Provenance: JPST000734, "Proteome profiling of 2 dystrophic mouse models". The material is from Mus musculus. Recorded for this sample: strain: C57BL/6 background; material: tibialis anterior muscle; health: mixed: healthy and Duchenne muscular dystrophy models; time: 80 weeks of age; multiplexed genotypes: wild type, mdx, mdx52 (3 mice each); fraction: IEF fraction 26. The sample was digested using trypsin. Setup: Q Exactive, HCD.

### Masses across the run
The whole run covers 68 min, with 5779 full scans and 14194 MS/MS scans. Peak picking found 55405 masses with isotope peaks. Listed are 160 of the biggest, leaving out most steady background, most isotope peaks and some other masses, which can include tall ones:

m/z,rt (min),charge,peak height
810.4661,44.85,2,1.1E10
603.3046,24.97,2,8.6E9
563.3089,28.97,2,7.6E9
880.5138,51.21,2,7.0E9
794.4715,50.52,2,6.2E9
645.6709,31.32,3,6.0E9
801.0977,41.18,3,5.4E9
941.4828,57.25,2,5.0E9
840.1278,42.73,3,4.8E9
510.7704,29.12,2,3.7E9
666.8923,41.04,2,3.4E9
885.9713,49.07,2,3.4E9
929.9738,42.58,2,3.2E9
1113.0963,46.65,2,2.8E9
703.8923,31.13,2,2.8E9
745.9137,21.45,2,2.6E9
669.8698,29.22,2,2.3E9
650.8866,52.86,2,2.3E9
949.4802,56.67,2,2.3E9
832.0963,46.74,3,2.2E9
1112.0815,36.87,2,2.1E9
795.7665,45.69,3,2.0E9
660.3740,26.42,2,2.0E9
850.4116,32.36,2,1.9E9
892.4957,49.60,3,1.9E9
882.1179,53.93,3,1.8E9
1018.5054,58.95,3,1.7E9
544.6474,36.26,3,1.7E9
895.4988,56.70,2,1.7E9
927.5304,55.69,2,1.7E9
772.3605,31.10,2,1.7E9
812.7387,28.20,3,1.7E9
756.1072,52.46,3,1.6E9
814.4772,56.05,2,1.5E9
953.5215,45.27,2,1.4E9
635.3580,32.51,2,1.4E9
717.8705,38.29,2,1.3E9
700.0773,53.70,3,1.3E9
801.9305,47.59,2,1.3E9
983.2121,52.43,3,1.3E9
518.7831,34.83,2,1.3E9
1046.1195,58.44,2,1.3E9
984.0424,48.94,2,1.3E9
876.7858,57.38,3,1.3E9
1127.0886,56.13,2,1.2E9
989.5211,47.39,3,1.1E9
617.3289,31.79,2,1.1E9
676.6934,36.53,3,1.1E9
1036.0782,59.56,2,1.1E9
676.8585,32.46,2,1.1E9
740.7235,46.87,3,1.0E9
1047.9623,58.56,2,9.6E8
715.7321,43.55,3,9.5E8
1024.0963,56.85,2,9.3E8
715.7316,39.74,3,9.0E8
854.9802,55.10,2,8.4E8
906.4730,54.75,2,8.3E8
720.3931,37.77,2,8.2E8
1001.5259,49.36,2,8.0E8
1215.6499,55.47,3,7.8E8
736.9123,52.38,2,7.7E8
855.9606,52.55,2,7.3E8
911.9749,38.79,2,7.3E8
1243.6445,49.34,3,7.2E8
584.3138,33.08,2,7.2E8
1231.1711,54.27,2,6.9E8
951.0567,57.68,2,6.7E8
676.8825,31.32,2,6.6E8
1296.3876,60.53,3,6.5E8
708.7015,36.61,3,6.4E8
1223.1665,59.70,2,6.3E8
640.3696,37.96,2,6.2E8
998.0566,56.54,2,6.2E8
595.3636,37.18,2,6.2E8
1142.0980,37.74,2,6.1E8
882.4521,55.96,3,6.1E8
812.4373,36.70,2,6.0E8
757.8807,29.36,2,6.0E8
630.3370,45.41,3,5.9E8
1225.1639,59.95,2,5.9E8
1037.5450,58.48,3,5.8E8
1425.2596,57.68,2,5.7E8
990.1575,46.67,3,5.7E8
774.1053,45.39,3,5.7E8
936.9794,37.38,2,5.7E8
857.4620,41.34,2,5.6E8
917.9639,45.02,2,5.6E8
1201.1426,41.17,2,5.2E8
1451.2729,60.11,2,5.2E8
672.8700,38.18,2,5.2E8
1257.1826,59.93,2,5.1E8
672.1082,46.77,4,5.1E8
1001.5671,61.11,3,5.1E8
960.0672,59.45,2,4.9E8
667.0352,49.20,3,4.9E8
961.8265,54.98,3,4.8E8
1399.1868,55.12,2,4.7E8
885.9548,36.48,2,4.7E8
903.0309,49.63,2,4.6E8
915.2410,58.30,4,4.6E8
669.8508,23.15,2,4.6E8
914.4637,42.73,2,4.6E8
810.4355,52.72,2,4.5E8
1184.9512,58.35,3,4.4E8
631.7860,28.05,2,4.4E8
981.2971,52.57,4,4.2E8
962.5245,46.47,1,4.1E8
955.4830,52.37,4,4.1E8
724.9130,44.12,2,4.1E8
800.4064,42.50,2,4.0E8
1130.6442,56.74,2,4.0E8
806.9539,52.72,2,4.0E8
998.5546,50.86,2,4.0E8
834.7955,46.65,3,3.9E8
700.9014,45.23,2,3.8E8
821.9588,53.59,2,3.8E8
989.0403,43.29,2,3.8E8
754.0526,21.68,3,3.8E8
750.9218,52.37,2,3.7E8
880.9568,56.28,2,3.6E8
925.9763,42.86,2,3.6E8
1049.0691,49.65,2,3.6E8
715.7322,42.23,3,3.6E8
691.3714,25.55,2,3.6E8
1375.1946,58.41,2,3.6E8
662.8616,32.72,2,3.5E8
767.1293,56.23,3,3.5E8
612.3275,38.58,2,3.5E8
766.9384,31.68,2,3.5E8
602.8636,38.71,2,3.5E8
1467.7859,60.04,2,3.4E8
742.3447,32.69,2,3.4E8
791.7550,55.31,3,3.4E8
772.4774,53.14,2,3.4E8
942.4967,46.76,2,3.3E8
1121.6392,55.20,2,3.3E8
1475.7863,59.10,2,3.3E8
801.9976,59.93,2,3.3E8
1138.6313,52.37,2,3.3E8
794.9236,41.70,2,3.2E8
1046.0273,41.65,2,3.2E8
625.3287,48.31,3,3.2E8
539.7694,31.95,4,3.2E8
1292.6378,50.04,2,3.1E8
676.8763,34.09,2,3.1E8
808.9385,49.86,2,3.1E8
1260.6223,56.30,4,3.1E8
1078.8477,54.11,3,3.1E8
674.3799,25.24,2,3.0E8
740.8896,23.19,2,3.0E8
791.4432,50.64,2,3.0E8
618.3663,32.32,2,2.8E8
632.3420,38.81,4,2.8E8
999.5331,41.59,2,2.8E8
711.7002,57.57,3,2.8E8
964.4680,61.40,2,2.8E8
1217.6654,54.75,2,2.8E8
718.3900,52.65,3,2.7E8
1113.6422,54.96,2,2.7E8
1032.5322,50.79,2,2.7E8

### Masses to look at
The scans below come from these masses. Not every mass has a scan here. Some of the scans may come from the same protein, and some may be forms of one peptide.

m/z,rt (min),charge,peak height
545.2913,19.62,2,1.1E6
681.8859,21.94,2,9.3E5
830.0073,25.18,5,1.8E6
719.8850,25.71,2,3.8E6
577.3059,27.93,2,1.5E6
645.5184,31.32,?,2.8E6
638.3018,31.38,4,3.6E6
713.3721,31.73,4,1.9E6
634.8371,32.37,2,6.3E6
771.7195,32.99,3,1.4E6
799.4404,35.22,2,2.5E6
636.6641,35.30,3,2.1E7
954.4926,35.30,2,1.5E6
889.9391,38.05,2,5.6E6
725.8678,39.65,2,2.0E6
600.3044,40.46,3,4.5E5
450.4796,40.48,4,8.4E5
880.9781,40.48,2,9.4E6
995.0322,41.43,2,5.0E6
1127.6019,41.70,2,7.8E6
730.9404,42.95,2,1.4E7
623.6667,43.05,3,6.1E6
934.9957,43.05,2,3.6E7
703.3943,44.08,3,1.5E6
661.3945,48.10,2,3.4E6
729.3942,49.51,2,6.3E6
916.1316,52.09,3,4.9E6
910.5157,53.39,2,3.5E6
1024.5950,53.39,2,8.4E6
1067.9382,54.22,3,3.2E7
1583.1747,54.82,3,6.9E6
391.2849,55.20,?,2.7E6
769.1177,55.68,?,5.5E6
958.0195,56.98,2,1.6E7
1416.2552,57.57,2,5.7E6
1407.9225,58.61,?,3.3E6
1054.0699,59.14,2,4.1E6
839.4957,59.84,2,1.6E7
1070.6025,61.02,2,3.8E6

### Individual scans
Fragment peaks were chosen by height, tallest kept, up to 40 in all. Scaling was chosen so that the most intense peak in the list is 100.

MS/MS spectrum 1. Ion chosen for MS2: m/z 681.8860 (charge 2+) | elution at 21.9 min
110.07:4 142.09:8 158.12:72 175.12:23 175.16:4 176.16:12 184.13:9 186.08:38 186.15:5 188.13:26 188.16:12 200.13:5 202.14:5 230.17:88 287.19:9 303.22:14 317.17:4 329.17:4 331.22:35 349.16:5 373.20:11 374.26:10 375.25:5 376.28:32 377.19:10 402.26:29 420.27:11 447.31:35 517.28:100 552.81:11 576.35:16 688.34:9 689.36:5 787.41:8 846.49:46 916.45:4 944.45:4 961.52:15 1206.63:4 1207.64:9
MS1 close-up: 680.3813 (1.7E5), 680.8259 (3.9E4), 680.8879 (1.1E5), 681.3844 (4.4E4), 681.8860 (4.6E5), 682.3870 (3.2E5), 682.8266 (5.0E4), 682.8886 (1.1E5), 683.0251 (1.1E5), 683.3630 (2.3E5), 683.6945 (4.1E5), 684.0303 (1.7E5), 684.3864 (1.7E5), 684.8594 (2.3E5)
First choice: (tmt)-TAN(deam)GNVEAK(tmt)
Estimated probability: 99%
Labelled peaks:
cleaved tag: 230.17
a(1): 303.22
b(1): 331.22
a(2): 374.26
y(1): 376.28
b(2): 402.26
y(2): 447.31
b(3): 517.28
y(3): 576.35
b(5): 688.34
b(6): 787.41
y(6): 846.49
b(7): 916.45
y(7): 961.52

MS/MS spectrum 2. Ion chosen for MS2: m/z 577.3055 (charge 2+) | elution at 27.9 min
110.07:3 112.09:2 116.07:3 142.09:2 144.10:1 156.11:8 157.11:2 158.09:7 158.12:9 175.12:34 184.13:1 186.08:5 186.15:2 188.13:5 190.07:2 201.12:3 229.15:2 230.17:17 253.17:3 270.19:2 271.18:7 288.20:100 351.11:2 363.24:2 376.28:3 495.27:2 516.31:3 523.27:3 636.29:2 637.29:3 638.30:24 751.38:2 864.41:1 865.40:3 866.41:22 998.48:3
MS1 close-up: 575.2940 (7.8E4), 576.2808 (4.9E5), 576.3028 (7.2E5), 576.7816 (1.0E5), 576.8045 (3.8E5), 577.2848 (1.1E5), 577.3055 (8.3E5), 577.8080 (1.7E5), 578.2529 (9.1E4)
First choice: no confident match

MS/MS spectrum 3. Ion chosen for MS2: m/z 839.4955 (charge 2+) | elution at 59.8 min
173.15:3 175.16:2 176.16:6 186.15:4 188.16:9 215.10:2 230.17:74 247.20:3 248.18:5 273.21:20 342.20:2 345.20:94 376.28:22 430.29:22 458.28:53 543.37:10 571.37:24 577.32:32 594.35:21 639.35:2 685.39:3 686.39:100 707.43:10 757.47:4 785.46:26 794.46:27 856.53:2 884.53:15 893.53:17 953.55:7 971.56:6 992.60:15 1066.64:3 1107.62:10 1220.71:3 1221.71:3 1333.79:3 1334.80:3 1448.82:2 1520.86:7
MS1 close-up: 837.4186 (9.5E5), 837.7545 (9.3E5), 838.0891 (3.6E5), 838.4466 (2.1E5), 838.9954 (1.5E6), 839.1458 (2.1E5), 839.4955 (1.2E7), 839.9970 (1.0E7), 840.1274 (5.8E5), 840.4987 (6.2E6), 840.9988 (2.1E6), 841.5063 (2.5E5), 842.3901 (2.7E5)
First choice: (tmt)-DLIDVVSLW(diox)K(tmt)
Estimated probability: 90%
Labelled peaks:
DV internal: 215.10
cleaved tag: 230.17
LID internal: 342.20
b(1): 345.20
y(1): 376.28
a(2): 430.29
b(2): 458.28
a(3): 543.37
b(3): 571.37
y(2)-NH3: 577.32
y(2): 594.35
b(4): 686.39
y(3): 707.43
a(5): 757.47
b(5): 785.46
y(4): 794.46
a(6): 856.53
b(6): 884.53
y(5): 893.53
b(7)-H2O: 953.55
b(7): 971.56
y(6): 992.60
b(8)-H2O: 1066.64
y(7): 1107.62
y(8): 1220.71
y(8) M+1: 1221.71
y(9): 1333.79
y(9) M+1: 1334.80

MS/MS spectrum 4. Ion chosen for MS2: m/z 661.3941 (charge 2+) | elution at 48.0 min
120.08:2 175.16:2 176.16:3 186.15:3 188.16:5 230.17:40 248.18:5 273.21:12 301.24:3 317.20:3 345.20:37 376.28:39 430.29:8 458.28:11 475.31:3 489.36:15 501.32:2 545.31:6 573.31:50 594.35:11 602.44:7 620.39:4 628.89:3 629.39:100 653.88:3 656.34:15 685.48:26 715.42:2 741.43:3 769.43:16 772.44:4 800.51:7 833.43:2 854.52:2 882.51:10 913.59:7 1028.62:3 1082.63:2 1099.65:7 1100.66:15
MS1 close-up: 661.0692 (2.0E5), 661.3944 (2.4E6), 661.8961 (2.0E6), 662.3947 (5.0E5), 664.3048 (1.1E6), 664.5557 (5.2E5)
First choice: (tmt)-DLDM(ox)LIK(tmt)
Estimated probability: 99%
Labelled peaks:
cleaved tag: 230.17
a(1): 317.20
b(1): 345.20
y(1): 376.28
a(2): 430.29
b(2): 458.28
y(2): 489.36
a(3): 545.31
b(3): 573.31
y(3): 602.44
p-CH4SO^2: 629.39
b(4)-CH4SO: 656.34
y(4)-CH4SO: 685.48
b(5)-CH4SO: 769.43
y(5)-CH4SO: 800.51
b(5): 833.43
b(6)-CH4SO: 882.51
y(6)-CH4SO: 913.59

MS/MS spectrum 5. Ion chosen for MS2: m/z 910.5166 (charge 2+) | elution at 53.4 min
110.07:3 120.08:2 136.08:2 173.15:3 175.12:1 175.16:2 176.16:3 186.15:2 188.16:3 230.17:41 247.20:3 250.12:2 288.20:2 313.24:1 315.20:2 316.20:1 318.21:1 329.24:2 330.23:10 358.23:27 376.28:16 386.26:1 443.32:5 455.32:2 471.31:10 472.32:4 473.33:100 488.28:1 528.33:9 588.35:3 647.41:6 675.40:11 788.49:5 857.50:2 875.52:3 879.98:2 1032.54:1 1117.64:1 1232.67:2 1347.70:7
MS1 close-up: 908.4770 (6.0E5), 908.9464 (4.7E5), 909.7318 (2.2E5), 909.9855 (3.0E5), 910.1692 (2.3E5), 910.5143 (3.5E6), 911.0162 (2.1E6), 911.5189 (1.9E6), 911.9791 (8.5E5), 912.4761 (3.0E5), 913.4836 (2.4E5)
First choice: (tmt)-QIGFLSLQ(deam)DDPK(tmt)
Estimated probability: 98%
Labelled peaks:
Imm-F: 120.08
cleaved tag: 230.17
a(1): 330.23
b(1): 358.23
y(1): 376.28
a(2): 443.32
y(2)-H2O: 455.32
b(2): 471.31
y(2): 473.33
b(3): 528.33
y(3): 588.35
a(4): 647.41
b(4): 675.40
b(5): 788.49
b(6)-H2O: 857.50
b(6): 875.52
y(7): 1032.54
b(8): 1117.64
b(9): 1232.67
b(10): 1347.70

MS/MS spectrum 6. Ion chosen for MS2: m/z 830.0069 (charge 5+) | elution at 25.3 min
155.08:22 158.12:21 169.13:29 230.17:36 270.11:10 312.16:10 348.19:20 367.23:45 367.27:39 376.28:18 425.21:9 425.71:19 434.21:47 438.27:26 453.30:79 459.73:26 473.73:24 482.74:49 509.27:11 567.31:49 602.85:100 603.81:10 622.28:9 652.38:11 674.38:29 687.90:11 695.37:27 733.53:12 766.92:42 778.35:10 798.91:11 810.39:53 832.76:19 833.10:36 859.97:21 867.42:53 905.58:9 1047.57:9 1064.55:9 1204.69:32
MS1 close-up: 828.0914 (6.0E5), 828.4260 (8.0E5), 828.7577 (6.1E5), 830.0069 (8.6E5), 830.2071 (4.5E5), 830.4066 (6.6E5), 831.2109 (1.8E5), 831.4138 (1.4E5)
First choice: (tmt)-HAEQN(deam)GPVDGQGDNPGSQAAEHGADTAVPSDGDK(tmt)K(tmt) isolated at M+1
Estimated probability: 85%
Labelled peaks:
GP internal: 155.08
cleaved tag: 230.17
N(deam)GP internal: 270.11
PVD internal: 312.16
b(4)^2: 348.19
b(1): 367.23
y(2)^2: 367.27
y(1): 376.28
b(6)-H2O^2: 425.21
b(6)-H2O^2 M+1: 425.71
b(6)^2: 434.21
b(2): 438.27
y(4)^2: 453.30
b(7)-H2O^2: 473.73
b(7)^2: 482.74
b(3): 567.31
y(7)^2: 602.85
y(8)^2: 652.38
y(9)^2: 687.90
b(4): 695.37
y(2): 733.53
b(5): 810.39
y(21)^3: 832.76
y(21)^3 M+1: 833.10
y(13)^2: 859.97
b(6): 867.42
y(4): 905.58
y(7): 1204.69

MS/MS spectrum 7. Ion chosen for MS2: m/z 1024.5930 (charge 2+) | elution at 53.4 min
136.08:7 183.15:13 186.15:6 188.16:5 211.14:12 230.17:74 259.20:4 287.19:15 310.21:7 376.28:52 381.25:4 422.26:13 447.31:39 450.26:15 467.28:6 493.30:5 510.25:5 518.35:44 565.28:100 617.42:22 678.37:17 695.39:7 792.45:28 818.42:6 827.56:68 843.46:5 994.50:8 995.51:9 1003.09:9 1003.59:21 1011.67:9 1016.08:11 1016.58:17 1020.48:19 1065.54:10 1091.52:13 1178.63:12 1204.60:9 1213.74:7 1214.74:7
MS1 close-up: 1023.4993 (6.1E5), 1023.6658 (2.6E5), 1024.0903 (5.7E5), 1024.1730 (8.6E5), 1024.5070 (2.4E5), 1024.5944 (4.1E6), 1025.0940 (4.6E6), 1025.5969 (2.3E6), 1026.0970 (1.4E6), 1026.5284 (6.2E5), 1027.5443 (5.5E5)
First choice: (tmt)-GYDLRSDAIPIVAAK(tmt) isolated at M+1
Estimated probability: 90%
Labelled peaks:
Imm-Y: 136.08
IP-CO internal: 183.15
IP internal: 211.14
cleaved tag: 230.17
a(1): 259.20
b(1): 287.19
PIV internal: 310.21
y(1): 376.28
PIVA internal: 381.25
a(2): 422.26
y(2): 447.31
b(2): 450.26
b(7)-NH3^2: 510.25
y(3): 518.35
b(3): 565.28
y(4): 617.42
b(4): 678.37
y(6): 827.56
y(8): 1011.67
y(10): 1213.74
y(10) M+1: 1214.74

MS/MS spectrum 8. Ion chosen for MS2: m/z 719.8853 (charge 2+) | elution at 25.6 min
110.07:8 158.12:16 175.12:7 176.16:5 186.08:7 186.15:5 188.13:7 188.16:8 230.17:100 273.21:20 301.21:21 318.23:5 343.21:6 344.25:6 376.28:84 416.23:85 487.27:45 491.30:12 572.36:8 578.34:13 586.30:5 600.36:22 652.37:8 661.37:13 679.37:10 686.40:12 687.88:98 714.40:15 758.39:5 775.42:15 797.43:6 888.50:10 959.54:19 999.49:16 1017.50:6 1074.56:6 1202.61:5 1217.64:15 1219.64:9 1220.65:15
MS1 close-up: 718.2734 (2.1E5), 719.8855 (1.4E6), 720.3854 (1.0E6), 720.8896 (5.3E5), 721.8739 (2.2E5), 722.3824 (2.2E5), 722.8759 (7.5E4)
First choice: (tmt)-AN(deam)AINM(ox)SDK(tmt)
Estimated probability: 99%
Labelled peaks:
cleaved tag: 230.17
a(1): 273.21
b(1): 301.21
y(1): 376.28
b(2): 416.23
b(3): 487.27
y(2): 491.30
a(4): 572.36
y(3): 578.34
b(4): 600.36
y(4)-CH4SO: 661.37
a(5): 686.40
p-CH4SO^2: 687.88
b(5): 714.40
y(5)-CH4SO: 775.42
b(6)-CH4SO: 797.43
y(6)-CH4SO: 888.50
y(7)-CH4SO: 959.54
b(8)-CH4SO: 999.49
y(8)-CH4SO: 1074.56

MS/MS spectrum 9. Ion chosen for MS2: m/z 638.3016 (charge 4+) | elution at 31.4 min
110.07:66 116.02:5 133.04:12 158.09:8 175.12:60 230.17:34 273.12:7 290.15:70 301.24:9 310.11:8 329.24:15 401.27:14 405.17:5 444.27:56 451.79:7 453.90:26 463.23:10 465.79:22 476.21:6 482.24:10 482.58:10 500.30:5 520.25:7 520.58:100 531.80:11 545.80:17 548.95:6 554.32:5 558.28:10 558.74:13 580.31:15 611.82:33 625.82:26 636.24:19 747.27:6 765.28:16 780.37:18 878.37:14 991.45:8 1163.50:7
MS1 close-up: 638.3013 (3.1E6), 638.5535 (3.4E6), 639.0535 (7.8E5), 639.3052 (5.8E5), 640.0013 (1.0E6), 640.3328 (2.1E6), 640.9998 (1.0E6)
First choice: (tmt)-VN(deam)K(tmt)EC(cam)C(cam)HGDLLEC(cam)ADDR
Estimated probability: 99%
Labelled peaks:
Imm-H: 110.07
Imm-C(cam): 133.04
y(1)-NH3: 158.09
y(1): 175.12
cleaved tag: 230.17
y(2)-NH3: 273.12
y(2): 290.15
a(1): 301.24
HGD internal: 310.11
b(1): 329.24
b(3)^2: 401.27
y(3): 405.17
b(2): 444.27
b(7)^3: 463.23
b(4)^2: 465.79
y(4): 476.21
b(8)^3: 482.24
b(8)^3 M+1: 482.58
b(9)^3: 520.58
b(5)^2: 545.80
b(10)^3: 558.28
b(6)^2: 625.82
y(5): 636.24
y(6)-H2O: 747.27
y(6): 765.28
b(9)^2: 780.37
y(7): 878.37
y(8): 991.45
y(10): 1163.50

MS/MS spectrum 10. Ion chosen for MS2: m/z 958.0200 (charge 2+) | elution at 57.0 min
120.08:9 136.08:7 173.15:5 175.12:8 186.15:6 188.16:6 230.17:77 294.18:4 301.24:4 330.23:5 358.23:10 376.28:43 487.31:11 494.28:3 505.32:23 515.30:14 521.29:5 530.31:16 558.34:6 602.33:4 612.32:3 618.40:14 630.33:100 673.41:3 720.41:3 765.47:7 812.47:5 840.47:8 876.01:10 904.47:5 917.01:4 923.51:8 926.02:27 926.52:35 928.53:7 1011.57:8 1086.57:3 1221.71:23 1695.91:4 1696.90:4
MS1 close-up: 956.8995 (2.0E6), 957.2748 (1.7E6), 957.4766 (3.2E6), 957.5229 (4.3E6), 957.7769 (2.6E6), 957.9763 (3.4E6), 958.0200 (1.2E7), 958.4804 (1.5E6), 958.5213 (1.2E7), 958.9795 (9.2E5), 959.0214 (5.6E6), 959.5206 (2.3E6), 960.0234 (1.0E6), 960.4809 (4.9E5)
First choice: (tmt)-GK(succ)DPLM(ox)YFIEK(tmt)
Estimated probability: 90%
Labelled peaks:
Imm-F: 120.08
Imm-Y: 136.08
cleaved tag: 230.17
y(1): 376.28
a(2): 487.31
y(2): 505.32
b(2): 515.30
a(3): 602.33
b(3)-H2O: 612.32
y(3): 618.40
b(3): 630.33
y(4): 765.47
a(5): 812.47
b(5): 840.47
b(6)-CH4SO: 923.51
p-CH4SO^2: 926.02
p-CH4SO^2 M+1: 926.52
y(5): 928.53
y(6)-CH4SO: 1011.57
b(7)-CH4SO: 1086.57
y(8)-CH4SO: 1221.71

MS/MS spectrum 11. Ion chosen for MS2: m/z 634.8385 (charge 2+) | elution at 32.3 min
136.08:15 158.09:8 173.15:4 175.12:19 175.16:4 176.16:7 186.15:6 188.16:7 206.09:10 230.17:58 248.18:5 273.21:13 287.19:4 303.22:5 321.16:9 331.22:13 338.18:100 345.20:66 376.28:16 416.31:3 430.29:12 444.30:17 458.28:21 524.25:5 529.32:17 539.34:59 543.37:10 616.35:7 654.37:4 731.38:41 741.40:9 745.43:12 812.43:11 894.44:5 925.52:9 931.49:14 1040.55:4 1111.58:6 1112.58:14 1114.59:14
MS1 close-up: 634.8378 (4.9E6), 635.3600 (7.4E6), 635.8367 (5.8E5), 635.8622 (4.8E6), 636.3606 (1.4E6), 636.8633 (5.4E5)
First choice: (tmt)-TLVSDADYR
Estimated probability: 99%
Labelled peaks:
Imm-Y: 136.08
y(1)-NH3: 158.09
y(1): 175.12
cleaved tag: 230.17
a(1): 303.22
y(2)-NH3: 321.16
b(1): 331.22
y(2): 338.18
a(2): 416.31
b(2): 444.30
y(4): 524.25
b(3): 543.37
b(5): 745.43
b(7): 931.49

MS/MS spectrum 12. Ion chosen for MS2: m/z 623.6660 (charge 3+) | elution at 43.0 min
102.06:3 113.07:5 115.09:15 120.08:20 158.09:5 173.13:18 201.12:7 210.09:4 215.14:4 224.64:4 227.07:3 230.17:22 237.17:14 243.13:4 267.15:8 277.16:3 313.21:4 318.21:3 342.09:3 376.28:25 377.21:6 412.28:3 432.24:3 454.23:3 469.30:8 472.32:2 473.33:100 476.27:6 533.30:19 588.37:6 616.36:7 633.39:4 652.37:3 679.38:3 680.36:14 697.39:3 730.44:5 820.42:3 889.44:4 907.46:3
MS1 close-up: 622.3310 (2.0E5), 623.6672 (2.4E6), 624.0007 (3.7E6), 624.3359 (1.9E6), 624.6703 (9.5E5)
First choice: (tmt)-M(ox)VGFRSLEDDPK(tmt) isolated at M+1
Estimated probability: 90%
Labelled peaks:
Imm-E: 102.06
Imm-F: 120.08
SL-CO internal: 173.13
SL internal: 201.12
LE-CO internal: 215.14
cleaved tag: 230.17
y(2)^2: 237.17
LE internal: 243.13
y(1): 376.28
b(1): 377.21
b(2)-CH4SO: 412.28
b(3)-CH4SO: 469.30
y(2): 473.33
b(2): 476.27
b(3): 533.30
b(4)-CH4SO: 616.36
a(4): 652.37
b(4): 680.36

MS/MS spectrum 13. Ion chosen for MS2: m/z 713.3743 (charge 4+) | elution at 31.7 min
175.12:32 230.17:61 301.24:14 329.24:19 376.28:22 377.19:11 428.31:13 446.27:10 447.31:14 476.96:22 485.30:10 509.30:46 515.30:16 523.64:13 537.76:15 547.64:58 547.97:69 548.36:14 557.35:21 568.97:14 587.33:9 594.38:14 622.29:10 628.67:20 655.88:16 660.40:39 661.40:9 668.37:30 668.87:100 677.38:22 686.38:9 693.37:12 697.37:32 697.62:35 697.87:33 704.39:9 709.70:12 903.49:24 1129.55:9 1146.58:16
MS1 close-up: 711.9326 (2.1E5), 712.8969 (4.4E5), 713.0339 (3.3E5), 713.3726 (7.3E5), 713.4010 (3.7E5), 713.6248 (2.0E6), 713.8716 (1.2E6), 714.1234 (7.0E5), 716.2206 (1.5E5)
First choice: (tmt)-VVEM(ox)EQK(tmt)RN(deam)DQDQDTITGLR
Estimated probability: 40%
Could also be: (tmt)-VVEM(ox)EQK(tmt)RNDQDQDTITGLR isolated at M+1 (confidence 30%); (tmt)-VVEM(ox)EQ(deam)K(tmt)RNDQDQDTITGLR (confidence 15%)
Labelled peaks (top candidate):
y(1): 175.12
cleaved tag: 230.17
a(1): 301.24
b(1): 329.24
b(2): 428.31
y(4): 446.27
b(3): 557.35
b(10)^3: 568.97
y(6): 660.40
p-CH4SO^4: 697.37
p-CH4SO^4 M+1: 697.62
p-CH4SO^4 M+2: 697.87
b(4): 704.39
y(8): 903.49
y(10)-NH3: 1129.55
y(10): 1146.58

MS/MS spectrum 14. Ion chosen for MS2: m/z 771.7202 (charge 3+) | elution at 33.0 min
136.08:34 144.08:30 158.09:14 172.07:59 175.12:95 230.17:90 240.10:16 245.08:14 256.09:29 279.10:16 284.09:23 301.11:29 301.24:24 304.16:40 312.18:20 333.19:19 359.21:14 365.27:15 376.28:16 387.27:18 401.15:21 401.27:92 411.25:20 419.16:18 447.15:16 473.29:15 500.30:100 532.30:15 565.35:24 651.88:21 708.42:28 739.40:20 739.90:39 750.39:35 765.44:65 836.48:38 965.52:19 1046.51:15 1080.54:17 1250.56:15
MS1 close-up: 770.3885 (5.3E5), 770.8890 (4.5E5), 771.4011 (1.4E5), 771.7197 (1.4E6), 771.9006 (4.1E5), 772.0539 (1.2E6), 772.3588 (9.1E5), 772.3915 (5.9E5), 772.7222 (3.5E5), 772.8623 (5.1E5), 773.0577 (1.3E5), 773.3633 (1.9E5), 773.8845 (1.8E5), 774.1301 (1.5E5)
First choice: (tmt)-VK(tmt)DM(ox)DLW(kyn)EQQEEER
Estimated probability: 35%
Labelled peaks:
y(1)-NH3: 158.09
y(1): 175.12
cleaved tag: 230.17
a(1): 301.24
y(2): 304.16
b(3)^2: 401.27
b(5)^2: 532.30
p-CH4SO^3: 750.39
y(9): 1250.56

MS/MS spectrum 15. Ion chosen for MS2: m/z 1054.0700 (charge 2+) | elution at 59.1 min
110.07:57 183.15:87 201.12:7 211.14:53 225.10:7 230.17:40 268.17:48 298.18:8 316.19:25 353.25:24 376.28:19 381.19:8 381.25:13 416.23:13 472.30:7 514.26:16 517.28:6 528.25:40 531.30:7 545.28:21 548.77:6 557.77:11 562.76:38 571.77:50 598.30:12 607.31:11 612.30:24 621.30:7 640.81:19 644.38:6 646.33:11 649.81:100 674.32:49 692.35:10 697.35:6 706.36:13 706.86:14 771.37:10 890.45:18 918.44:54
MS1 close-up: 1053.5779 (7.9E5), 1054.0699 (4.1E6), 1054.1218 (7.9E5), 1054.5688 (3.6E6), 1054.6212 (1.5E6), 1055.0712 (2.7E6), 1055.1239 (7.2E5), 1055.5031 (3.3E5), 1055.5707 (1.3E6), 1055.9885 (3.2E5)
First choice: (tmt)-GEEEPFHSVGLPIGLPLS
Estimated probability: 99%
Labelled peaks:
Imm-H: 110.07
LP-CO internal: 183.15
y(2)-H2O: 201.12
LP internal: 211.14
HS internal: 225.10
cleaved tag: 230.17
GLP internal: 268.17
y(3)-H2O: 298.18
y(3): 316.19
HSVG internal: 381.19
GLPI internal: 381.25
b(2): 416.23
a(3): 517.28
b(3): 545.28
b(9)-H2O^2: 612.30
b(9)^2: 621.30
b(10)-H2O^2: 640.81
a(4): 646.33
b(10)^2: 649.81
b(4): 674.32
b(11)-H2O^2: 697.35
b(11)^2: 706.36
b(11)^2 M+1: 706.86
b(5): 771.37
a(6): 890.45
b(6): 918.44

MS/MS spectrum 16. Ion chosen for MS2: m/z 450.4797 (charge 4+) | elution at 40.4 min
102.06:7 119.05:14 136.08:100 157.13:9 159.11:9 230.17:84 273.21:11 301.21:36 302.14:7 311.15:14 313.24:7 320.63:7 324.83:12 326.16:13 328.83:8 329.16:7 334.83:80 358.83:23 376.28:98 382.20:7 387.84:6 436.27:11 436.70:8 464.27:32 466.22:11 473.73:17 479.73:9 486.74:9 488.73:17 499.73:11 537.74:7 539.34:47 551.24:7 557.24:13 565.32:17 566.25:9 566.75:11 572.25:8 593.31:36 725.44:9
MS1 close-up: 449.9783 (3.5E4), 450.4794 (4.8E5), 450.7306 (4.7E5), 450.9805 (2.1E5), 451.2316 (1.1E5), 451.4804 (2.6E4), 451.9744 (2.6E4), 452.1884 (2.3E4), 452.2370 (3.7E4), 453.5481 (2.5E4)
First choice: (tmt)-AYELQSDSVYK(tmt) + a calcium ion in place of two protons (+37.947 Da) (site open)
Estimated probability: 90%
Labelled peaks:
Imm-E: 102.06
Imm-Y: 136.08
cleaved tag: 230.17
a(1): 273.21
b(1): 301.21
y(1): 376.28
a(2): 436.27
b(2): 464.27
y(2): 539.34
a(3): 565.32
b(3): 593.31
y(4): 725.44

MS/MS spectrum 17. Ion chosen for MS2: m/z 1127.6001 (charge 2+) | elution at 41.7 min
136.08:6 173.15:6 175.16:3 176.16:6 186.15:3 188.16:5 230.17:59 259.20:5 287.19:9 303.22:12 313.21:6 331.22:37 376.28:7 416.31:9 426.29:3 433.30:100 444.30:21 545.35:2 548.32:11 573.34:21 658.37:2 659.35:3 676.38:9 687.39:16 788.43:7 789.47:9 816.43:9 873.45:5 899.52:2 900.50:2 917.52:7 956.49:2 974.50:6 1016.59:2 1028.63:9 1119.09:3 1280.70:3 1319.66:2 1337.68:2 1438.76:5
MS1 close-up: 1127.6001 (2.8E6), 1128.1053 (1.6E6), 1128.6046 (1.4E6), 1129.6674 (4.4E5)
First choice: (tmt)-TIENEGTYTVQIQDGK(tmt)
Estimated probability: 99%
Labelled peaks:
Imm-Y: 136.08
cleaved tag: 230.17
a(1): 303.22
b(1): 331.22
y(1): 376.28
a(2): 416.31
b(2)-H2O: 426.29
y(2): 433.30
b(2): 444.30
a(3): 545.35
y(3): 548.32
b(3): 573.34
y(4)-H2O: 658.37
y(4)-NH3: 659.35
y(4): 676.38
b(4): 687.39
a(5): 788.43
y(5): 789.47
b(5): 816.43
b(6): 873.45
y(6)-H2O: 899.52
y(6)-NH3: 900.50
y(6): 917.52
b(7)-H2O: 956.49
b(7): 974.50
y(7): 1016.59
p-NH3^2: 1119.09
y(9): 1280.70
b(10)-H2O: 1319.66
b(10): 1337.68
y(11): 1438.76

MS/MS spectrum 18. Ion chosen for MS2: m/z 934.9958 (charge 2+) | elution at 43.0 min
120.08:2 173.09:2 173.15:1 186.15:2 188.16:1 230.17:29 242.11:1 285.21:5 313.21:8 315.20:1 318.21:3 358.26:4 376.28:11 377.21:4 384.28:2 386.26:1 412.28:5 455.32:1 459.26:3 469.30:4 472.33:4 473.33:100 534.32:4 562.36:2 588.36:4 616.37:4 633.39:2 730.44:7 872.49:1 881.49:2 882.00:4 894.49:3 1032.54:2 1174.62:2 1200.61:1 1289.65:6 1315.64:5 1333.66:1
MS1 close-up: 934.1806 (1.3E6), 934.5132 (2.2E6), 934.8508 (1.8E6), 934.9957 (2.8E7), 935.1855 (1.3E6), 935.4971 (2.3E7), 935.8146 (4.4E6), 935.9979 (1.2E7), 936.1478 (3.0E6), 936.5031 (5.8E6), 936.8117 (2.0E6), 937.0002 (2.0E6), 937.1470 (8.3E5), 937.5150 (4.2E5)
First choice: (tmt)-M(ox)VGFRSLEDDPK(tmt) isolated at M+1
Estimated probability: 55%
Labelled peaks:
Imm-F: 120.08
cleaved tag: 230.17
y(1)-H2O: 358.26
y(1): 376.28
b(1): 377.21
b(2)-CH4SO: 412.28
y(2)-H2O: 455.32
b(3)-CH4SO: 469.30
y(2): 473.33
b(4)-CH4SO: 616.37
y(7): 1032.54

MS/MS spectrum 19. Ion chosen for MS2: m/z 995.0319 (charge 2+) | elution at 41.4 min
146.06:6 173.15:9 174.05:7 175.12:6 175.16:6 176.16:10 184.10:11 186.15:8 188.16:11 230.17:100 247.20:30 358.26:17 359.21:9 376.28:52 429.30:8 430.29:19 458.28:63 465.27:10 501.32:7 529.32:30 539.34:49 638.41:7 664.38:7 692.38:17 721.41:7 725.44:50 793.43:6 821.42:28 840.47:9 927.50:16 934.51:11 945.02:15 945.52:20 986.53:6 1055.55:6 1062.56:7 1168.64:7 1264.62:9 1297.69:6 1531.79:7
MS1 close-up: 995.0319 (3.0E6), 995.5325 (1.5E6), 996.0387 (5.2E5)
Compared with scan 16, this peptide measures about 190.16 Da heavier. Shared peaks include that scan's y(1), y(2) and y(4).
First choice: (tmt)-K(succ)AYELQSDSVYK(tmt)
Estimated probability: 90%
Labelled peaks:
cleaved tag: 230.17
y(1)-H2O: 358.26
y(1): 376.28
a(1): 430.29
b(1): 458.28
a(2): 501.32
b(2): 529.32
y(2): 539.34
y(3): 638.41
a(3): 664.38
b(3): 692.38
y(4): 725.44
a(4): 793.43
b(4): 821.42
y(5): 840.47
y(6): 927.50
b(5): 934.51
y(7): 1055.55
b(6): 1062.56
y(8): 1168.64
b(8): 1264.62
y(9): 1297.69
y(11): 1531.79

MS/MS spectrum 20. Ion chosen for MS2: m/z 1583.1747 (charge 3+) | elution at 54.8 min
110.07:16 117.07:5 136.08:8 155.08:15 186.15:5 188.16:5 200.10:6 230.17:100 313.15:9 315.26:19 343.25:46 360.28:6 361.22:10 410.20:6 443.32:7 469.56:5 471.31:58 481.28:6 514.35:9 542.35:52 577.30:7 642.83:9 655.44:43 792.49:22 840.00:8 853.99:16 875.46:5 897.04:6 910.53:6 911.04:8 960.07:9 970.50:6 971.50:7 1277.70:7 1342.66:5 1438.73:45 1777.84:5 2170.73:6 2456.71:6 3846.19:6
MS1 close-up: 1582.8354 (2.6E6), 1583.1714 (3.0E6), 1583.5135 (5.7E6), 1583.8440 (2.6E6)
First choice: (tmt)-LQAIHLEGEK(tmt)EIVIYQDDLEGDVQIPGPPTNVQASEVSR isolated at M+2
Estimated probability: 80%
Could also be: (tmt)-LQAIHLEGEK(tmt)EIVIYQ(deam)DDLEGDVQIPGPPTNVQASEVSR isolated at M+1 (confidence 5%)
Deamidation and a 13C precursor both add about 1 Da.
Labelled peaks (top candidate):
Imm-H: 110.07
Imm-Y: 136.08
PG internal: 155.08
QA internal: 200.10
cleaved tag: 230.17
PTN internal: 313.15
a(1): 315.26
b(1): 343.25
y(3): 361.22
PPTN internal: 410.20
a(2): 443.32
b(2): 471.31
a(3): 514.35
b(3): 542.35
y(5): 577.30
y(12)^2: 642.83
b(4): 655.44
b(5): 792.49
b(11)^2: 853.99
y(8): 875.46
b(12)^2: 910.53
b(13)^2: 960.07
y(14): 1438.73

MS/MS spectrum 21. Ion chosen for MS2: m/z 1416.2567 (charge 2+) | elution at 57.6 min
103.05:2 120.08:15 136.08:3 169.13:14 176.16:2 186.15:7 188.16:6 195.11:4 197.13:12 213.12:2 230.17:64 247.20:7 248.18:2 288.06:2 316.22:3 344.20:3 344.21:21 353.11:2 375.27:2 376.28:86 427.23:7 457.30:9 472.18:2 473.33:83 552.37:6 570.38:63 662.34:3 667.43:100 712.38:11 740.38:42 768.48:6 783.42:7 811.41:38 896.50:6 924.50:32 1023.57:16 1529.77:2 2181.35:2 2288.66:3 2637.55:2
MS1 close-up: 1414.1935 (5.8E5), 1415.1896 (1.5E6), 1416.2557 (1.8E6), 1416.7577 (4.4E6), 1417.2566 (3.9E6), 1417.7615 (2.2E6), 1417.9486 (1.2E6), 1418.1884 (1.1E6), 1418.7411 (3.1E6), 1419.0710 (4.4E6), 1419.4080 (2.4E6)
First choice: (tmt)-NID(-h2o)GEALVGNESFYPVFTPPPK(tmt)
Estimated probability: 75%
Could also be: (tmt)-NIDGE(-h2o)ALVGNESFYPVFTPPPK(tmt) (confidence 15%)
These differ only in where the modification sits.
Labelled peaks (top candidate):
Imm-F: 120.08
Imm-Y: 136.08
PV-CO internal: 169.13
PP internal: 195.11
PV internal: 197.13
cleaved tag: 230.17
a(1): 316.22
PVF internal: 344.20
b(1): 344.21
y(1): 376.28
b(2): 457.30
y(2): 473.33
y(3)-H2O: 552.37
y(3): 570.38
y(4): 667.43
a(5): 712.38
b(5): 740.38
y(5): 768.48
a(6): 783.42
b(6): 811.41
a(7): 896.50
b(7): 924.50
b(8): 1023.57

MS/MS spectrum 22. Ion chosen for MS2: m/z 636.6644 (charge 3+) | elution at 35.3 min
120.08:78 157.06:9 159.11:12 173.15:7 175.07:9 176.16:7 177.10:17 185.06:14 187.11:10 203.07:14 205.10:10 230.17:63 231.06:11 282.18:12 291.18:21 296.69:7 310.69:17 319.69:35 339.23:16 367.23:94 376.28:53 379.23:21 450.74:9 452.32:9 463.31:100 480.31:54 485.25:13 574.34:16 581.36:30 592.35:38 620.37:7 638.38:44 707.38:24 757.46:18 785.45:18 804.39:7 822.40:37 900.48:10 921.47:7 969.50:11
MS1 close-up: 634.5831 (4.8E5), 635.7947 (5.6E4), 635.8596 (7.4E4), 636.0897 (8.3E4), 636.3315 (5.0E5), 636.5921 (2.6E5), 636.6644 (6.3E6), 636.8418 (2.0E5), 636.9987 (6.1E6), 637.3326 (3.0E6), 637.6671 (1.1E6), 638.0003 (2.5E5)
First choice: (tmt)-HITGFDSVDDESK(tmt)
Estimated probability: 99%
Labelled peaks:
Imm-F: 120.08
SV-CO internal: 159.11
DS-CO internal: 175.07
GF-CO internal: 177.10
DS-H2O internal: 185.06
SV internal: 187.11
DS internal: 203.07
GF internal: 205.10
cleaved tag: 230.17
DD internal: 231.06
b(3)-H2O^2: 282.18
b(3)^2: 291.18
b(4)-H2O^2: 310.69
b(4)^2: 319.69
a(1): 339.23
b(1): 367.23
y(1): 376.28
b(6)^2: 450.74
a(2): 452.32
y(2): 463.31
b(2): 480.31
b(7)-H2O^2: 485.25
y(3)-H2O: 574.34
b(3): 581.36
y(3): 592.35
b(4)-H2O: 620.37
b(4): 638.38
y(4): 707.38
a(5): 757.46
b(5): 785.45
y(5)-H2O: 804.39
y(5): 822.40
b(6): 900.48
y(6): 921.47
b(7)-H2O: 969.50

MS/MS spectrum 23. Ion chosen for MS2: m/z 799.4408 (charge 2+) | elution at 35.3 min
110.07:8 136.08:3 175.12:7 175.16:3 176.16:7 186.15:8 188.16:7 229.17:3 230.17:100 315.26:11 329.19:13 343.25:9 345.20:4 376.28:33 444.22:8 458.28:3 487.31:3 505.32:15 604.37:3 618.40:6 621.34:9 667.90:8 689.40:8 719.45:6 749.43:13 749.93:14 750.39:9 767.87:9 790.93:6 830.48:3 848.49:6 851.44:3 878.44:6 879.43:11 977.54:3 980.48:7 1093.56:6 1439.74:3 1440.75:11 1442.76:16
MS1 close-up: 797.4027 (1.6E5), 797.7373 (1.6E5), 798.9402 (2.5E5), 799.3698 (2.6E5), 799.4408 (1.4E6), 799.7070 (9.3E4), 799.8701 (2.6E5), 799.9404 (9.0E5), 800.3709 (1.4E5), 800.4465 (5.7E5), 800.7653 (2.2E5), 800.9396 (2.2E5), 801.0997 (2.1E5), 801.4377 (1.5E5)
First choice: (tmt)-YK(succ)EETIEK(tmt)
Estimated probability: 90%
Labelled peaks:
Imm-Y: 136.08
cleaved tag: 230.17
y(1): 376.28
y(2)-H2O: 487.31
y(2): 505.32
y(3): 618.40
b(2): 621.34
y(4): 719.45
b(3): 750.39
p-NH3^2: 790.93
y(5)-H2O: 830.48
y(5): 848.49
b(4): 879.43
y(6): 977.54
b(5): 980.48
b(6): 1093.56

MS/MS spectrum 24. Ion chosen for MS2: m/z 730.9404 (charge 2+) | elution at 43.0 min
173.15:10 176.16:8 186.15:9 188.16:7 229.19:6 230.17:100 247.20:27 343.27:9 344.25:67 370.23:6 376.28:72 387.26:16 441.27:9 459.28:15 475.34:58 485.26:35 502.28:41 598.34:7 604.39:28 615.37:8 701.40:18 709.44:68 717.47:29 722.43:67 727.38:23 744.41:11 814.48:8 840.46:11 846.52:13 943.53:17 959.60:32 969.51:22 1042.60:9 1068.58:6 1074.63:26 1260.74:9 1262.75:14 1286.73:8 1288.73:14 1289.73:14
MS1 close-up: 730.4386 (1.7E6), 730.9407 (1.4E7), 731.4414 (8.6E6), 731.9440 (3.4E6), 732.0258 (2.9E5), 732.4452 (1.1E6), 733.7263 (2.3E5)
First choice: (tmt)-R(cit)DLELEVK(tmt)
Estimated probability: 90%
Labelled peaks:
cleaved tag: 230.17
y(1): 376.28
b(1): 387.26
y(2): 475.34
b(2)-NH3: 485.26
b(2): 502.28
b(3)-NH3: 598.34
y(3): 604.39
b(3): 615.37
y(4): 717.47
p-NH3^2: 722.43
b(4)-NH3: 727.38
b(4): 744.41
b(5)-NH3: 840.46
y(5): 846.52
y(6): 959.60
b(6)-NH3: 969.51
b(7)-NH3: 1068.58
y(7): 1074.63

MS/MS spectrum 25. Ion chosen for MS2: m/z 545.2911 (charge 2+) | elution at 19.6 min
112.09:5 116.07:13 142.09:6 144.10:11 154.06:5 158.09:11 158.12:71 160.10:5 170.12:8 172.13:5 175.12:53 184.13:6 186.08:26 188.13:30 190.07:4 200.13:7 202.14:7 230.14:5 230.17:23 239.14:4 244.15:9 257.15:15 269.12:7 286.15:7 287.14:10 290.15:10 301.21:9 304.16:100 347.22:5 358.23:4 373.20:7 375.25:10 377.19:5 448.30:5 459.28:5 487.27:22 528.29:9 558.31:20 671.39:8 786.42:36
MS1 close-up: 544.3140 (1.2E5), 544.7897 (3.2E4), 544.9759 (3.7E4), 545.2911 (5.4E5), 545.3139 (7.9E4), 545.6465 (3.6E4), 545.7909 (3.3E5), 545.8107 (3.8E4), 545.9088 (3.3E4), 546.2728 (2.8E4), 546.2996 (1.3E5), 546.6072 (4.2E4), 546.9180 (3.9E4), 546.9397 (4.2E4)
First choice: (tmt)-AGEALN(deam)ER
Estimated probability: 99%
Labelled peaks:
Imm-R-NH3: 112.09
y(1)-NH3: 158.09
y(1): 175.12
cleaved tag: 230.17
y(2)-H2O: 286.15
y(2)-NH3: 287.14
b(1): 301.21
y(2): 304.16
b(2): 358.23
a(3): 459.28
b(3): 487.27
b(4): 558.31
b(5): 671.39
b(6): 786.42

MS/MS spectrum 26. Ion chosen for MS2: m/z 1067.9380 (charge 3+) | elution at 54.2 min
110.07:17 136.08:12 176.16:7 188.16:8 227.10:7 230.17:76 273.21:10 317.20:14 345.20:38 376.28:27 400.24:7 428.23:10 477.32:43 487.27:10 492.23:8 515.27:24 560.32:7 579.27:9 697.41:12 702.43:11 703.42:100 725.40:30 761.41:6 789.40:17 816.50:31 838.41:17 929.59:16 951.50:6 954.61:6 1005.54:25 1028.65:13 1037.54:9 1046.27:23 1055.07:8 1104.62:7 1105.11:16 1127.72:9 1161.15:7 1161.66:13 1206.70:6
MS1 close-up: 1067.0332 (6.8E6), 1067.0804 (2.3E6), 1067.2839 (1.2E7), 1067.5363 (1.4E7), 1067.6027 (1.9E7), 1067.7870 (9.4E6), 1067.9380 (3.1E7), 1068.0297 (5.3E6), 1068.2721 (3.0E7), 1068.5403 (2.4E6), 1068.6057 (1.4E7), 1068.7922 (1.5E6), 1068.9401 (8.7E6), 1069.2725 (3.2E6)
First choice: (tmt)-DM(ox)SPLPESEVTLGK(tmt)DVVILPETK(tmt) isolated at M+1
Estimated probability: 99%
Labelled peaks:
PE internal: 227.10
cleaved tag: 230.17
a(1): 317.20
b(1): 345.20
y(1): 376.28
y(5)-NH3^2: 400.24
b(2)-CH4SO: 428.23
y(2): 477.32
b(2): 492.23
b(3)-CH4SO: 515.27
b(3): 579.27
y(4): 703.42
b(5)-CH4SO: 725.40
a(5): 761.41
b(5): 789.40
y(5): 816.50
y(6): 929.59
b(7)-CH4SO: 951.50
y(7): 1028.65
b(15)^2: 1037.54
p-CH4SO^3: 1046.27
y(8): 1127.72
y(18)^2: 1206.70

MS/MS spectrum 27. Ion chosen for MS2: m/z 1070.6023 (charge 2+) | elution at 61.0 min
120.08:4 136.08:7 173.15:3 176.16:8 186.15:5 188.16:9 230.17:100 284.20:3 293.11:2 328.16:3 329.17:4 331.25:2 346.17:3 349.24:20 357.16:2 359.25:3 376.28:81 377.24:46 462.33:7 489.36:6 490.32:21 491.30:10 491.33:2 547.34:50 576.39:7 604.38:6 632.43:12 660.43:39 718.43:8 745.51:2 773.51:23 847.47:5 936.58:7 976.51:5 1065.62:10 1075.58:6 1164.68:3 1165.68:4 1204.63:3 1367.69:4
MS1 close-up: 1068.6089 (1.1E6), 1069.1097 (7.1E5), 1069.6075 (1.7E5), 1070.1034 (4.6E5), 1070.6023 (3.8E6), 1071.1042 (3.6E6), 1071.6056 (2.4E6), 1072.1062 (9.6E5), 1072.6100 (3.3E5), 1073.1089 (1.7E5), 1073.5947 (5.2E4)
First choice: (tmt)-FLGLLYEVEENIDK(tmt)
Estimated probability: 99%
Labelled peaks:
Imm-F: 120.08
Imm-Y: 136.08
cleaved tag: 230.17
LGL internal: 284.20
YE internal: 293.11
a(1): 349.24
y(1)-NH3: 359.25
y(1): 376.28
b(1): 377.24
a(2): 462.33
b(2): 490.32
y(2): 491.30
b(3): 547.34
y(3): 604.38
a(4): 632.43
b(4): 660.43
y(4): 718.43
a(5): 745.51
b(5): 773.51
y(5): 847.47
b(6): 936.58
y(6): 976.51
b(7): 1065.62
y(7): 1075.58
b(8): 1164.68
y(8): 1204.63
y(9): 1367.69

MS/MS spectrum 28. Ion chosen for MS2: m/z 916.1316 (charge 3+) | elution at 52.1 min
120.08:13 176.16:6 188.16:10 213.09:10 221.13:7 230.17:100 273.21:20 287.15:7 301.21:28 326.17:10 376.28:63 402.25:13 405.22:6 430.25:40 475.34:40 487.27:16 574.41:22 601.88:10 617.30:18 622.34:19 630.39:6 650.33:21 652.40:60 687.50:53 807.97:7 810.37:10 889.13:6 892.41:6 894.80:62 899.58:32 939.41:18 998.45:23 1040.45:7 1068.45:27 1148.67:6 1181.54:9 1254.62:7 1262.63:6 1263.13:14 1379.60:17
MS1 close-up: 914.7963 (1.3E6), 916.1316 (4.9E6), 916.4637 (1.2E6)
First choice: (tmt)-AEGYC(cam)EELM(ox)DTFRPDIVVK(tmt)
Estimated probability: 99%
Labelled peaks:
Imm-F: 120.08
PD internal: 213.09
cleaved tag: 230.17
a(1): 273.21
b(1): 301.21
PDI internal: 326.17
y(1): 376.28
a(2): 402.25
TFR internal: 405.22
b(2): 430.25
y(2): 475.34
b(3): 487.27
y(3): 574.41
y(8)^2: 601.88
a(4): 622.34
b(4): 650.33
y(9)^2: 652.40
y(4): 687.50
b(5): 810.37
p-CH4SO^3: 894.80
y(6): 899.58
b(6): 939.41
a(7): 1040.45
b(7): 1068.45
b(8): 1181.54
b(10)-CH4SO: 1379.60

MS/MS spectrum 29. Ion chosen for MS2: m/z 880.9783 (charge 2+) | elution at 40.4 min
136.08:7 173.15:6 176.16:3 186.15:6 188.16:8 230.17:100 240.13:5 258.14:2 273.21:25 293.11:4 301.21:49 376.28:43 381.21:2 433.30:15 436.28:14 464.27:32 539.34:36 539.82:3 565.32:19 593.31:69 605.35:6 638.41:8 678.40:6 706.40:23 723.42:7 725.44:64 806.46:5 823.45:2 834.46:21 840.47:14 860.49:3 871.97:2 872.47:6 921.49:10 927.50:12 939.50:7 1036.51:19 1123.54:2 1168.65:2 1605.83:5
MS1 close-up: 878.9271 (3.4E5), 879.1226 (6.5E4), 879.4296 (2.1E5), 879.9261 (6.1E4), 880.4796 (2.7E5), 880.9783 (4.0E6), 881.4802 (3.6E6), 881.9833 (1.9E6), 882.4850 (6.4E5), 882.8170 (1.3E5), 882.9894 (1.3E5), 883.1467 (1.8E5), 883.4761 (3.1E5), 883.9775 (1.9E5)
Compared with scan 16, the neutral mass is about 37.95 Da lighter. Shared peaks include scan 16's b(1), b(2), b(3), y(1), y(2) and y(4).
First choice: (tmt)-AYELQSDSVYK(tmt)
Estimated probability: 99%
Labelled peaks:
Imm-Y: 136.08
cleaved tag: 230.17
a(1): 273.21
YE internal: 293.11
b(1): 301.21
y(1): 376.28
a(2): 436.28
b(2): 464.27
y(2): 539.34
a(3): 565.32
b(3): 593.31
y(3): 638.41
a(4): 678.40
b(4): 706.40
y(4): 725.44
a(5): 806.46
y(5)-NH3: 823.45
b(5): 834.46
y(5): 840.47
p-H2O^2: 871.97
p-NH3^2: 872.47
b(6): 921.49
y(6): 927.50
b(7): 1036.51
b(8): 1123.54
y(8): 1168.65

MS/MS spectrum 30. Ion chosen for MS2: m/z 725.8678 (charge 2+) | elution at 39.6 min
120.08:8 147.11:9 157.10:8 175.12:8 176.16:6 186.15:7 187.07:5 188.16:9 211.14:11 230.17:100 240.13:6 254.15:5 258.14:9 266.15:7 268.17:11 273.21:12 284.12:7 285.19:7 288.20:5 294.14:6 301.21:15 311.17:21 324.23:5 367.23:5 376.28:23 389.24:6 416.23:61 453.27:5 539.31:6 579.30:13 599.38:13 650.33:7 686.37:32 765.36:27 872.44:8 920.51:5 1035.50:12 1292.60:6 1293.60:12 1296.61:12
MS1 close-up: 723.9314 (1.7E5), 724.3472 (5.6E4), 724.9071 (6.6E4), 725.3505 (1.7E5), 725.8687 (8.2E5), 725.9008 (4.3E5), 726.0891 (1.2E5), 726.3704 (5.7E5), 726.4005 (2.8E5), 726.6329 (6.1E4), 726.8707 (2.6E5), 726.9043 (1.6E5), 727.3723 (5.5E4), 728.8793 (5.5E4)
First choice: (tmt)-ADYADFM(diox)K(tmt)
Estimated probability: 90%
Labelled peaks:
Imm-F: 120.08
AD internal: 187.07
cleaved tag: 230.17
a(1): 273.21
b(1): 301.21
y(1): 376.28
b(2): 416.23
y(2): 539.31
b(3): 579.30
b(4): 650.33
y(3): 686.37
b(5): 765.36
y(5): 872.44
y(6): 1035.50

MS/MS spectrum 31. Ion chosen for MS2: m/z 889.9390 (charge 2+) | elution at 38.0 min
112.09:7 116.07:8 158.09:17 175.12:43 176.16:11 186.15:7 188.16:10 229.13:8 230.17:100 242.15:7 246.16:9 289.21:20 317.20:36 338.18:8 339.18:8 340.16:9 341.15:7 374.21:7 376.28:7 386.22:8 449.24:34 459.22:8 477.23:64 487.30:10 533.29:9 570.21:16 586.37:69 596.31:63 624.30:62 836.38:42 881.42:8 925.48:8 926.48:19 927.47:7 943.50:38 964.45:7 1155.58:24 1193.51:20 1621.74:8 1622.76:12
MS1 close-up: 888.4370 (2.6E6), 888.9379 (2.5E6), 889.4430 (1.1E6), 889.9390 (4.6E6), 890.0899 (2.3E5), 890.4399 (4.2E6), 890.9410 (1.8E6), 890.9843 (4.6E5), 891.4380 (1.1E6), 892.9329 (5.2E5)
First choice: (tmt)-SC(cam)FPDQNDVIQAR
Estimated probability: 99%
Labelled peaks:
Imm-R-NH3: 112.09
y(1)-NH3: 158.09
y(1): 175.12
y(2)-NH3: 229.13
cleaved tag: 230.17
IQ internal: 242.15
y(2): 246.16
a(1): 289.21
b(1): 317.20
PDQ internal: 341.15
y(3): 374.21
a(2): 449.24
b(2)-H2O: 459.22
b(2): 477.23
y(4): 487.30
PDQND internal: 570.21
y(5): 586.37
a(3): 596.31
b(3): 624.30
b(5): 836.38
p-NH3^2: 881.42
y(8)-H2O: 925.48
y(8)-NH3: 926.48
y(8): 943.50
b(6): 964.45
y(10): 1155.58
b(8): 1193.51

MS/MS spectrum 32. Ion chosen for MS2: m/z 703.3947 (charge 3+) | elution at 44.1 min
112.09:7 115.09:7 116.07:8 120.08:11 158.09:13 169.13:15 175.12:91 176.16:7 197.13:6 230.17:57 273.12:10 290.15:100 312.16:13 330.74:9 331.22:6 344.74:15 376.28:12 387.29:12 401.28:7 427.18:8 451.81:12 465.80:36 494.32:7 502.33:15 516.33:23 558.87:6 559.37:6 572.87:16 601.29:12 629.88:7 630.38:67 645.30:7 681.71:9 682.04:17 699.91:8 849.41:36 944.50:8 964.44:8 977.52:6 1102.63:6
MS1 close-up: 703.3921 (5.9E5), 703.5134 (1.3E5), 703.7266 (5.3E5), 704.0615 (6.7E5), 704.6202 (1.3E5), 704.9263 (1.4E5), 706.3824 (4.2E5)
First choice: (tmt)-TK(tmt)IETLN(deam)FTPVDDR
Estimated probability: 99%
Labelled peaks:
Imm-R-NH3: 112.09
Imm-F: 120.08
y(1)-NH3: 158.09
PV-CO internal: 169.13
y(1): 175.12
PV internal: 197.13
cleaved tag: 230.17
y(2)-NH3: 273.12
y(2): 290.15
PVD internal: 312.16
b(1): 331.22
b(2)^2: 344.74
b(3)^2: 401.28
PVDD internal: 427.18
b(4)^2: 465.80
b(5)^2: 516.33
b(6)^2: 572.87
y(5): 601.29
b(7)^2: 630.38
y(11)-H2O^2: 645.30
y(7): 849.41
y(8): 964.44

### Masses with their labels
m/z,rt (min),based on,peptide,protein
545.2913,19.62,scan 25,(tmt)-AGEALN(deam)ER,Neb
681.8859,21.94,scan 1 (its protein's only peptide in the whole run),(tmt)-TAN(deam)GNVEAK(tmt),Mta1 (or a close relative) (rests on one peptide)
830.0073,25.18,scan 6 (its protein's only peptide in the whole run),(tmt)-HAEQN(deam)GPVDGQGDNPGSQAAEHGADTAVPSDGDK(tmt)K(tmt) isolated at M+1,Hspa4 (rests on one peptide)
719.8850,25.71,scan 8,(tmt)-AN(deam)AINM(ox)SDK(tmt),Neb
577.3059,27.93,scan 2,not assigned,-
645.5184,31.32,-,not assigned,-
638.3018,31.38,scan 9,(tmt)-VN(deam)K(tmt)EC(cam)C(cam)HGDLLEC(cam)ADDR,Alb
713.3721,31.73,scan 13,(tmt)-VVEM(ox)EQK(tmt)RN(deam)DQDQDTITGLR (modification uncertain),Neb
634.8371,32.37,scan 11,(tmt)-TLVSDADYR,Neb
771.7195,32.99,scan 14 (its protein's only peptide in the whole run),(tmt)-VK(tmt)DM(ox)DLW(kyn)EQQEEER (only a guess),"Eif3a, if the peptide is right (rests on one peptide)"
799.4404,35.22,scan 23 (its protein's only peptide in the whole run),(tmt)-YK(succ)EETIEK(tmt),Rpl26 (rests on one peptide)
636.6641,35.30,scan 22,(tmt)-HITGFDSVDDESK(tmt),Ampd1
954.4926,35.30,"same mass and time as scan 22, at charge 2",(tmt)-HITGFDSVDDESK(tmt),Ampd1
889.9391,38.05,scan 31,(tmt)-SC(cam)FPDQNDVIQAR,Neb
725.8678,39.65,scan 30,(tmt)-ADYADFM(diox)K(tmt),Neb
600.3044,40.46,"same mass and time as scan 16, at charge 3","(tmt)-AYELQSDSVYK(tmt) and a calcium ion in place of two protons (+37.947 Da), position not fixed by the fragments",Neb
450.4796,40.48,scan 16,"(tmt)-AYELQSDSVYK(tmt) plus a calcium ion in place of two protons (+37.947 Da), site not determined",Neb
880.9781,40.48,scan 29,(tmt)-AYELQSDSVYK(tmt),Neb
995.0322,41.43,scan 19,(tmt)-K(succ)AYELQSDSVYK(tmt),Neb
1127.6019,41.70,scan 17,(tmt)-TIENEGTYTVQIQDGK(tmt),Myom2
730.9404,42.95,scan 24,(tmt)-R(cit)DLELEVK(tmt),Neb
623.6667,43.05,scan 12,(tmt)-M(ox)VGFRSLEDDPK(tmt) isolated at M+1,Neb
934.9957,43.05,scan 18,(tmt)-M(ox)VGFRSLEDDPK(tmt) isolated at M+1 (uncertain),"Neb, if the peptide is right"
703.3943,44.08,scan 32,(tmt)-TK(tmt)IETLN(deam)FTPVDDR,Neb
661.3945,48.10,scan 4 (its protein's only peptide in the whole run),(tmt)-DLDM(ox)LIK(tmt),Nucb2 (rests on one peptide)
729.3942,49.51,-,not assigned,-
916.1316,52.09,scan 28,(tmt)-AEGYC(cam)EELM(ox)DTFRPDIVVK(tmt),Fbxo6
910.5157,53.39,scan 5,(tmt)-QIGFLSLQ(deam)DDPK(tmt),Neb
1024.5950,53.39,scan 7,(tmt)-GYDLRSDAIPIVAAK(tmt) isolated at M+1,Neb
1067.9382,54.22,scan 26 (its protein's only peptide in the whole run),(tmt)-DM(ox)SPLPESEVTLGK(tmt)DVVILPETK(tmt) isolated at M+1,Map4 (rests on one peptide)
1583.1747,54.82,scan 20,(tmt)-LQAIHLEGEK(tmt)EIVIYQDDLEGDVQIPGPPTNVQASEVSR isolated at M+2 (uncertain),Myom2
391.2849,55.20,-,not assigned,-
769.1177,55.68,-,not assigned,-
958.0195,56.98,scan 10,(tmt)-GK(succ)DPLM(ox)YFIEK(tmt),Myom2
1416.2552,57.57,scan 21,(tmt)-NID(-h2o)GEALVGNESFYPVFTPPPK(tmt) (site uncertain),Ampd1
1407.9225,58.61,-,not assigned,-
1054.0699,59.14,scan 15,(tmt)-GEEEPFHSVGLPIGLPLS,Myom2
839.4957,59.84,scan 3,(tmt)-DLIDVVSLW(diox)K(tmt),Fbxo6
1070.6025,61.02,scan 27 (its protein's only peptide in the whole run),(tmt)-FLGLLYEVEENIDK(tmt),Ranbp2 (rests on one peptide)

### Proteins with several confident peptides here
- Scans 3 and 28: 2 peptides of F-box only protein 6 (Fbxo6, Q9QZN4). These scans cover residues 37-46 and 141-159 of its 295 residues.
- Scans 5, 7, 8, 11, 12, 13, 16, 19, 24, 25, 29, 30, 31 and 32: 13 peptides of Nebulin (Neb, A0A571BF58). These scans cover residues 1458-1465, 1582-1593, 1921-1928, 2013-2021, 2070-2081, 2612-2620, 3007-3021, 4098-4109, 4571-4583, 4873-4886, 6772-6779 and 7332-7351 of its 7523 residues. Scan 18 may belong here too.
- Scans 10, 15, 17 and 20: 4 peptides of Myomesin 2 (Myom2, Q14BI5). These scans cover residues 251-268, 486-524, 538-548 and 1081-1096 of its 1463 residues.
- Scans 21 and 22: 2 peptides of AMP deaminase 1 (Ampd1, Q3V1D3). These scans cover residues 166-187 and 503-515 of its 745 residues.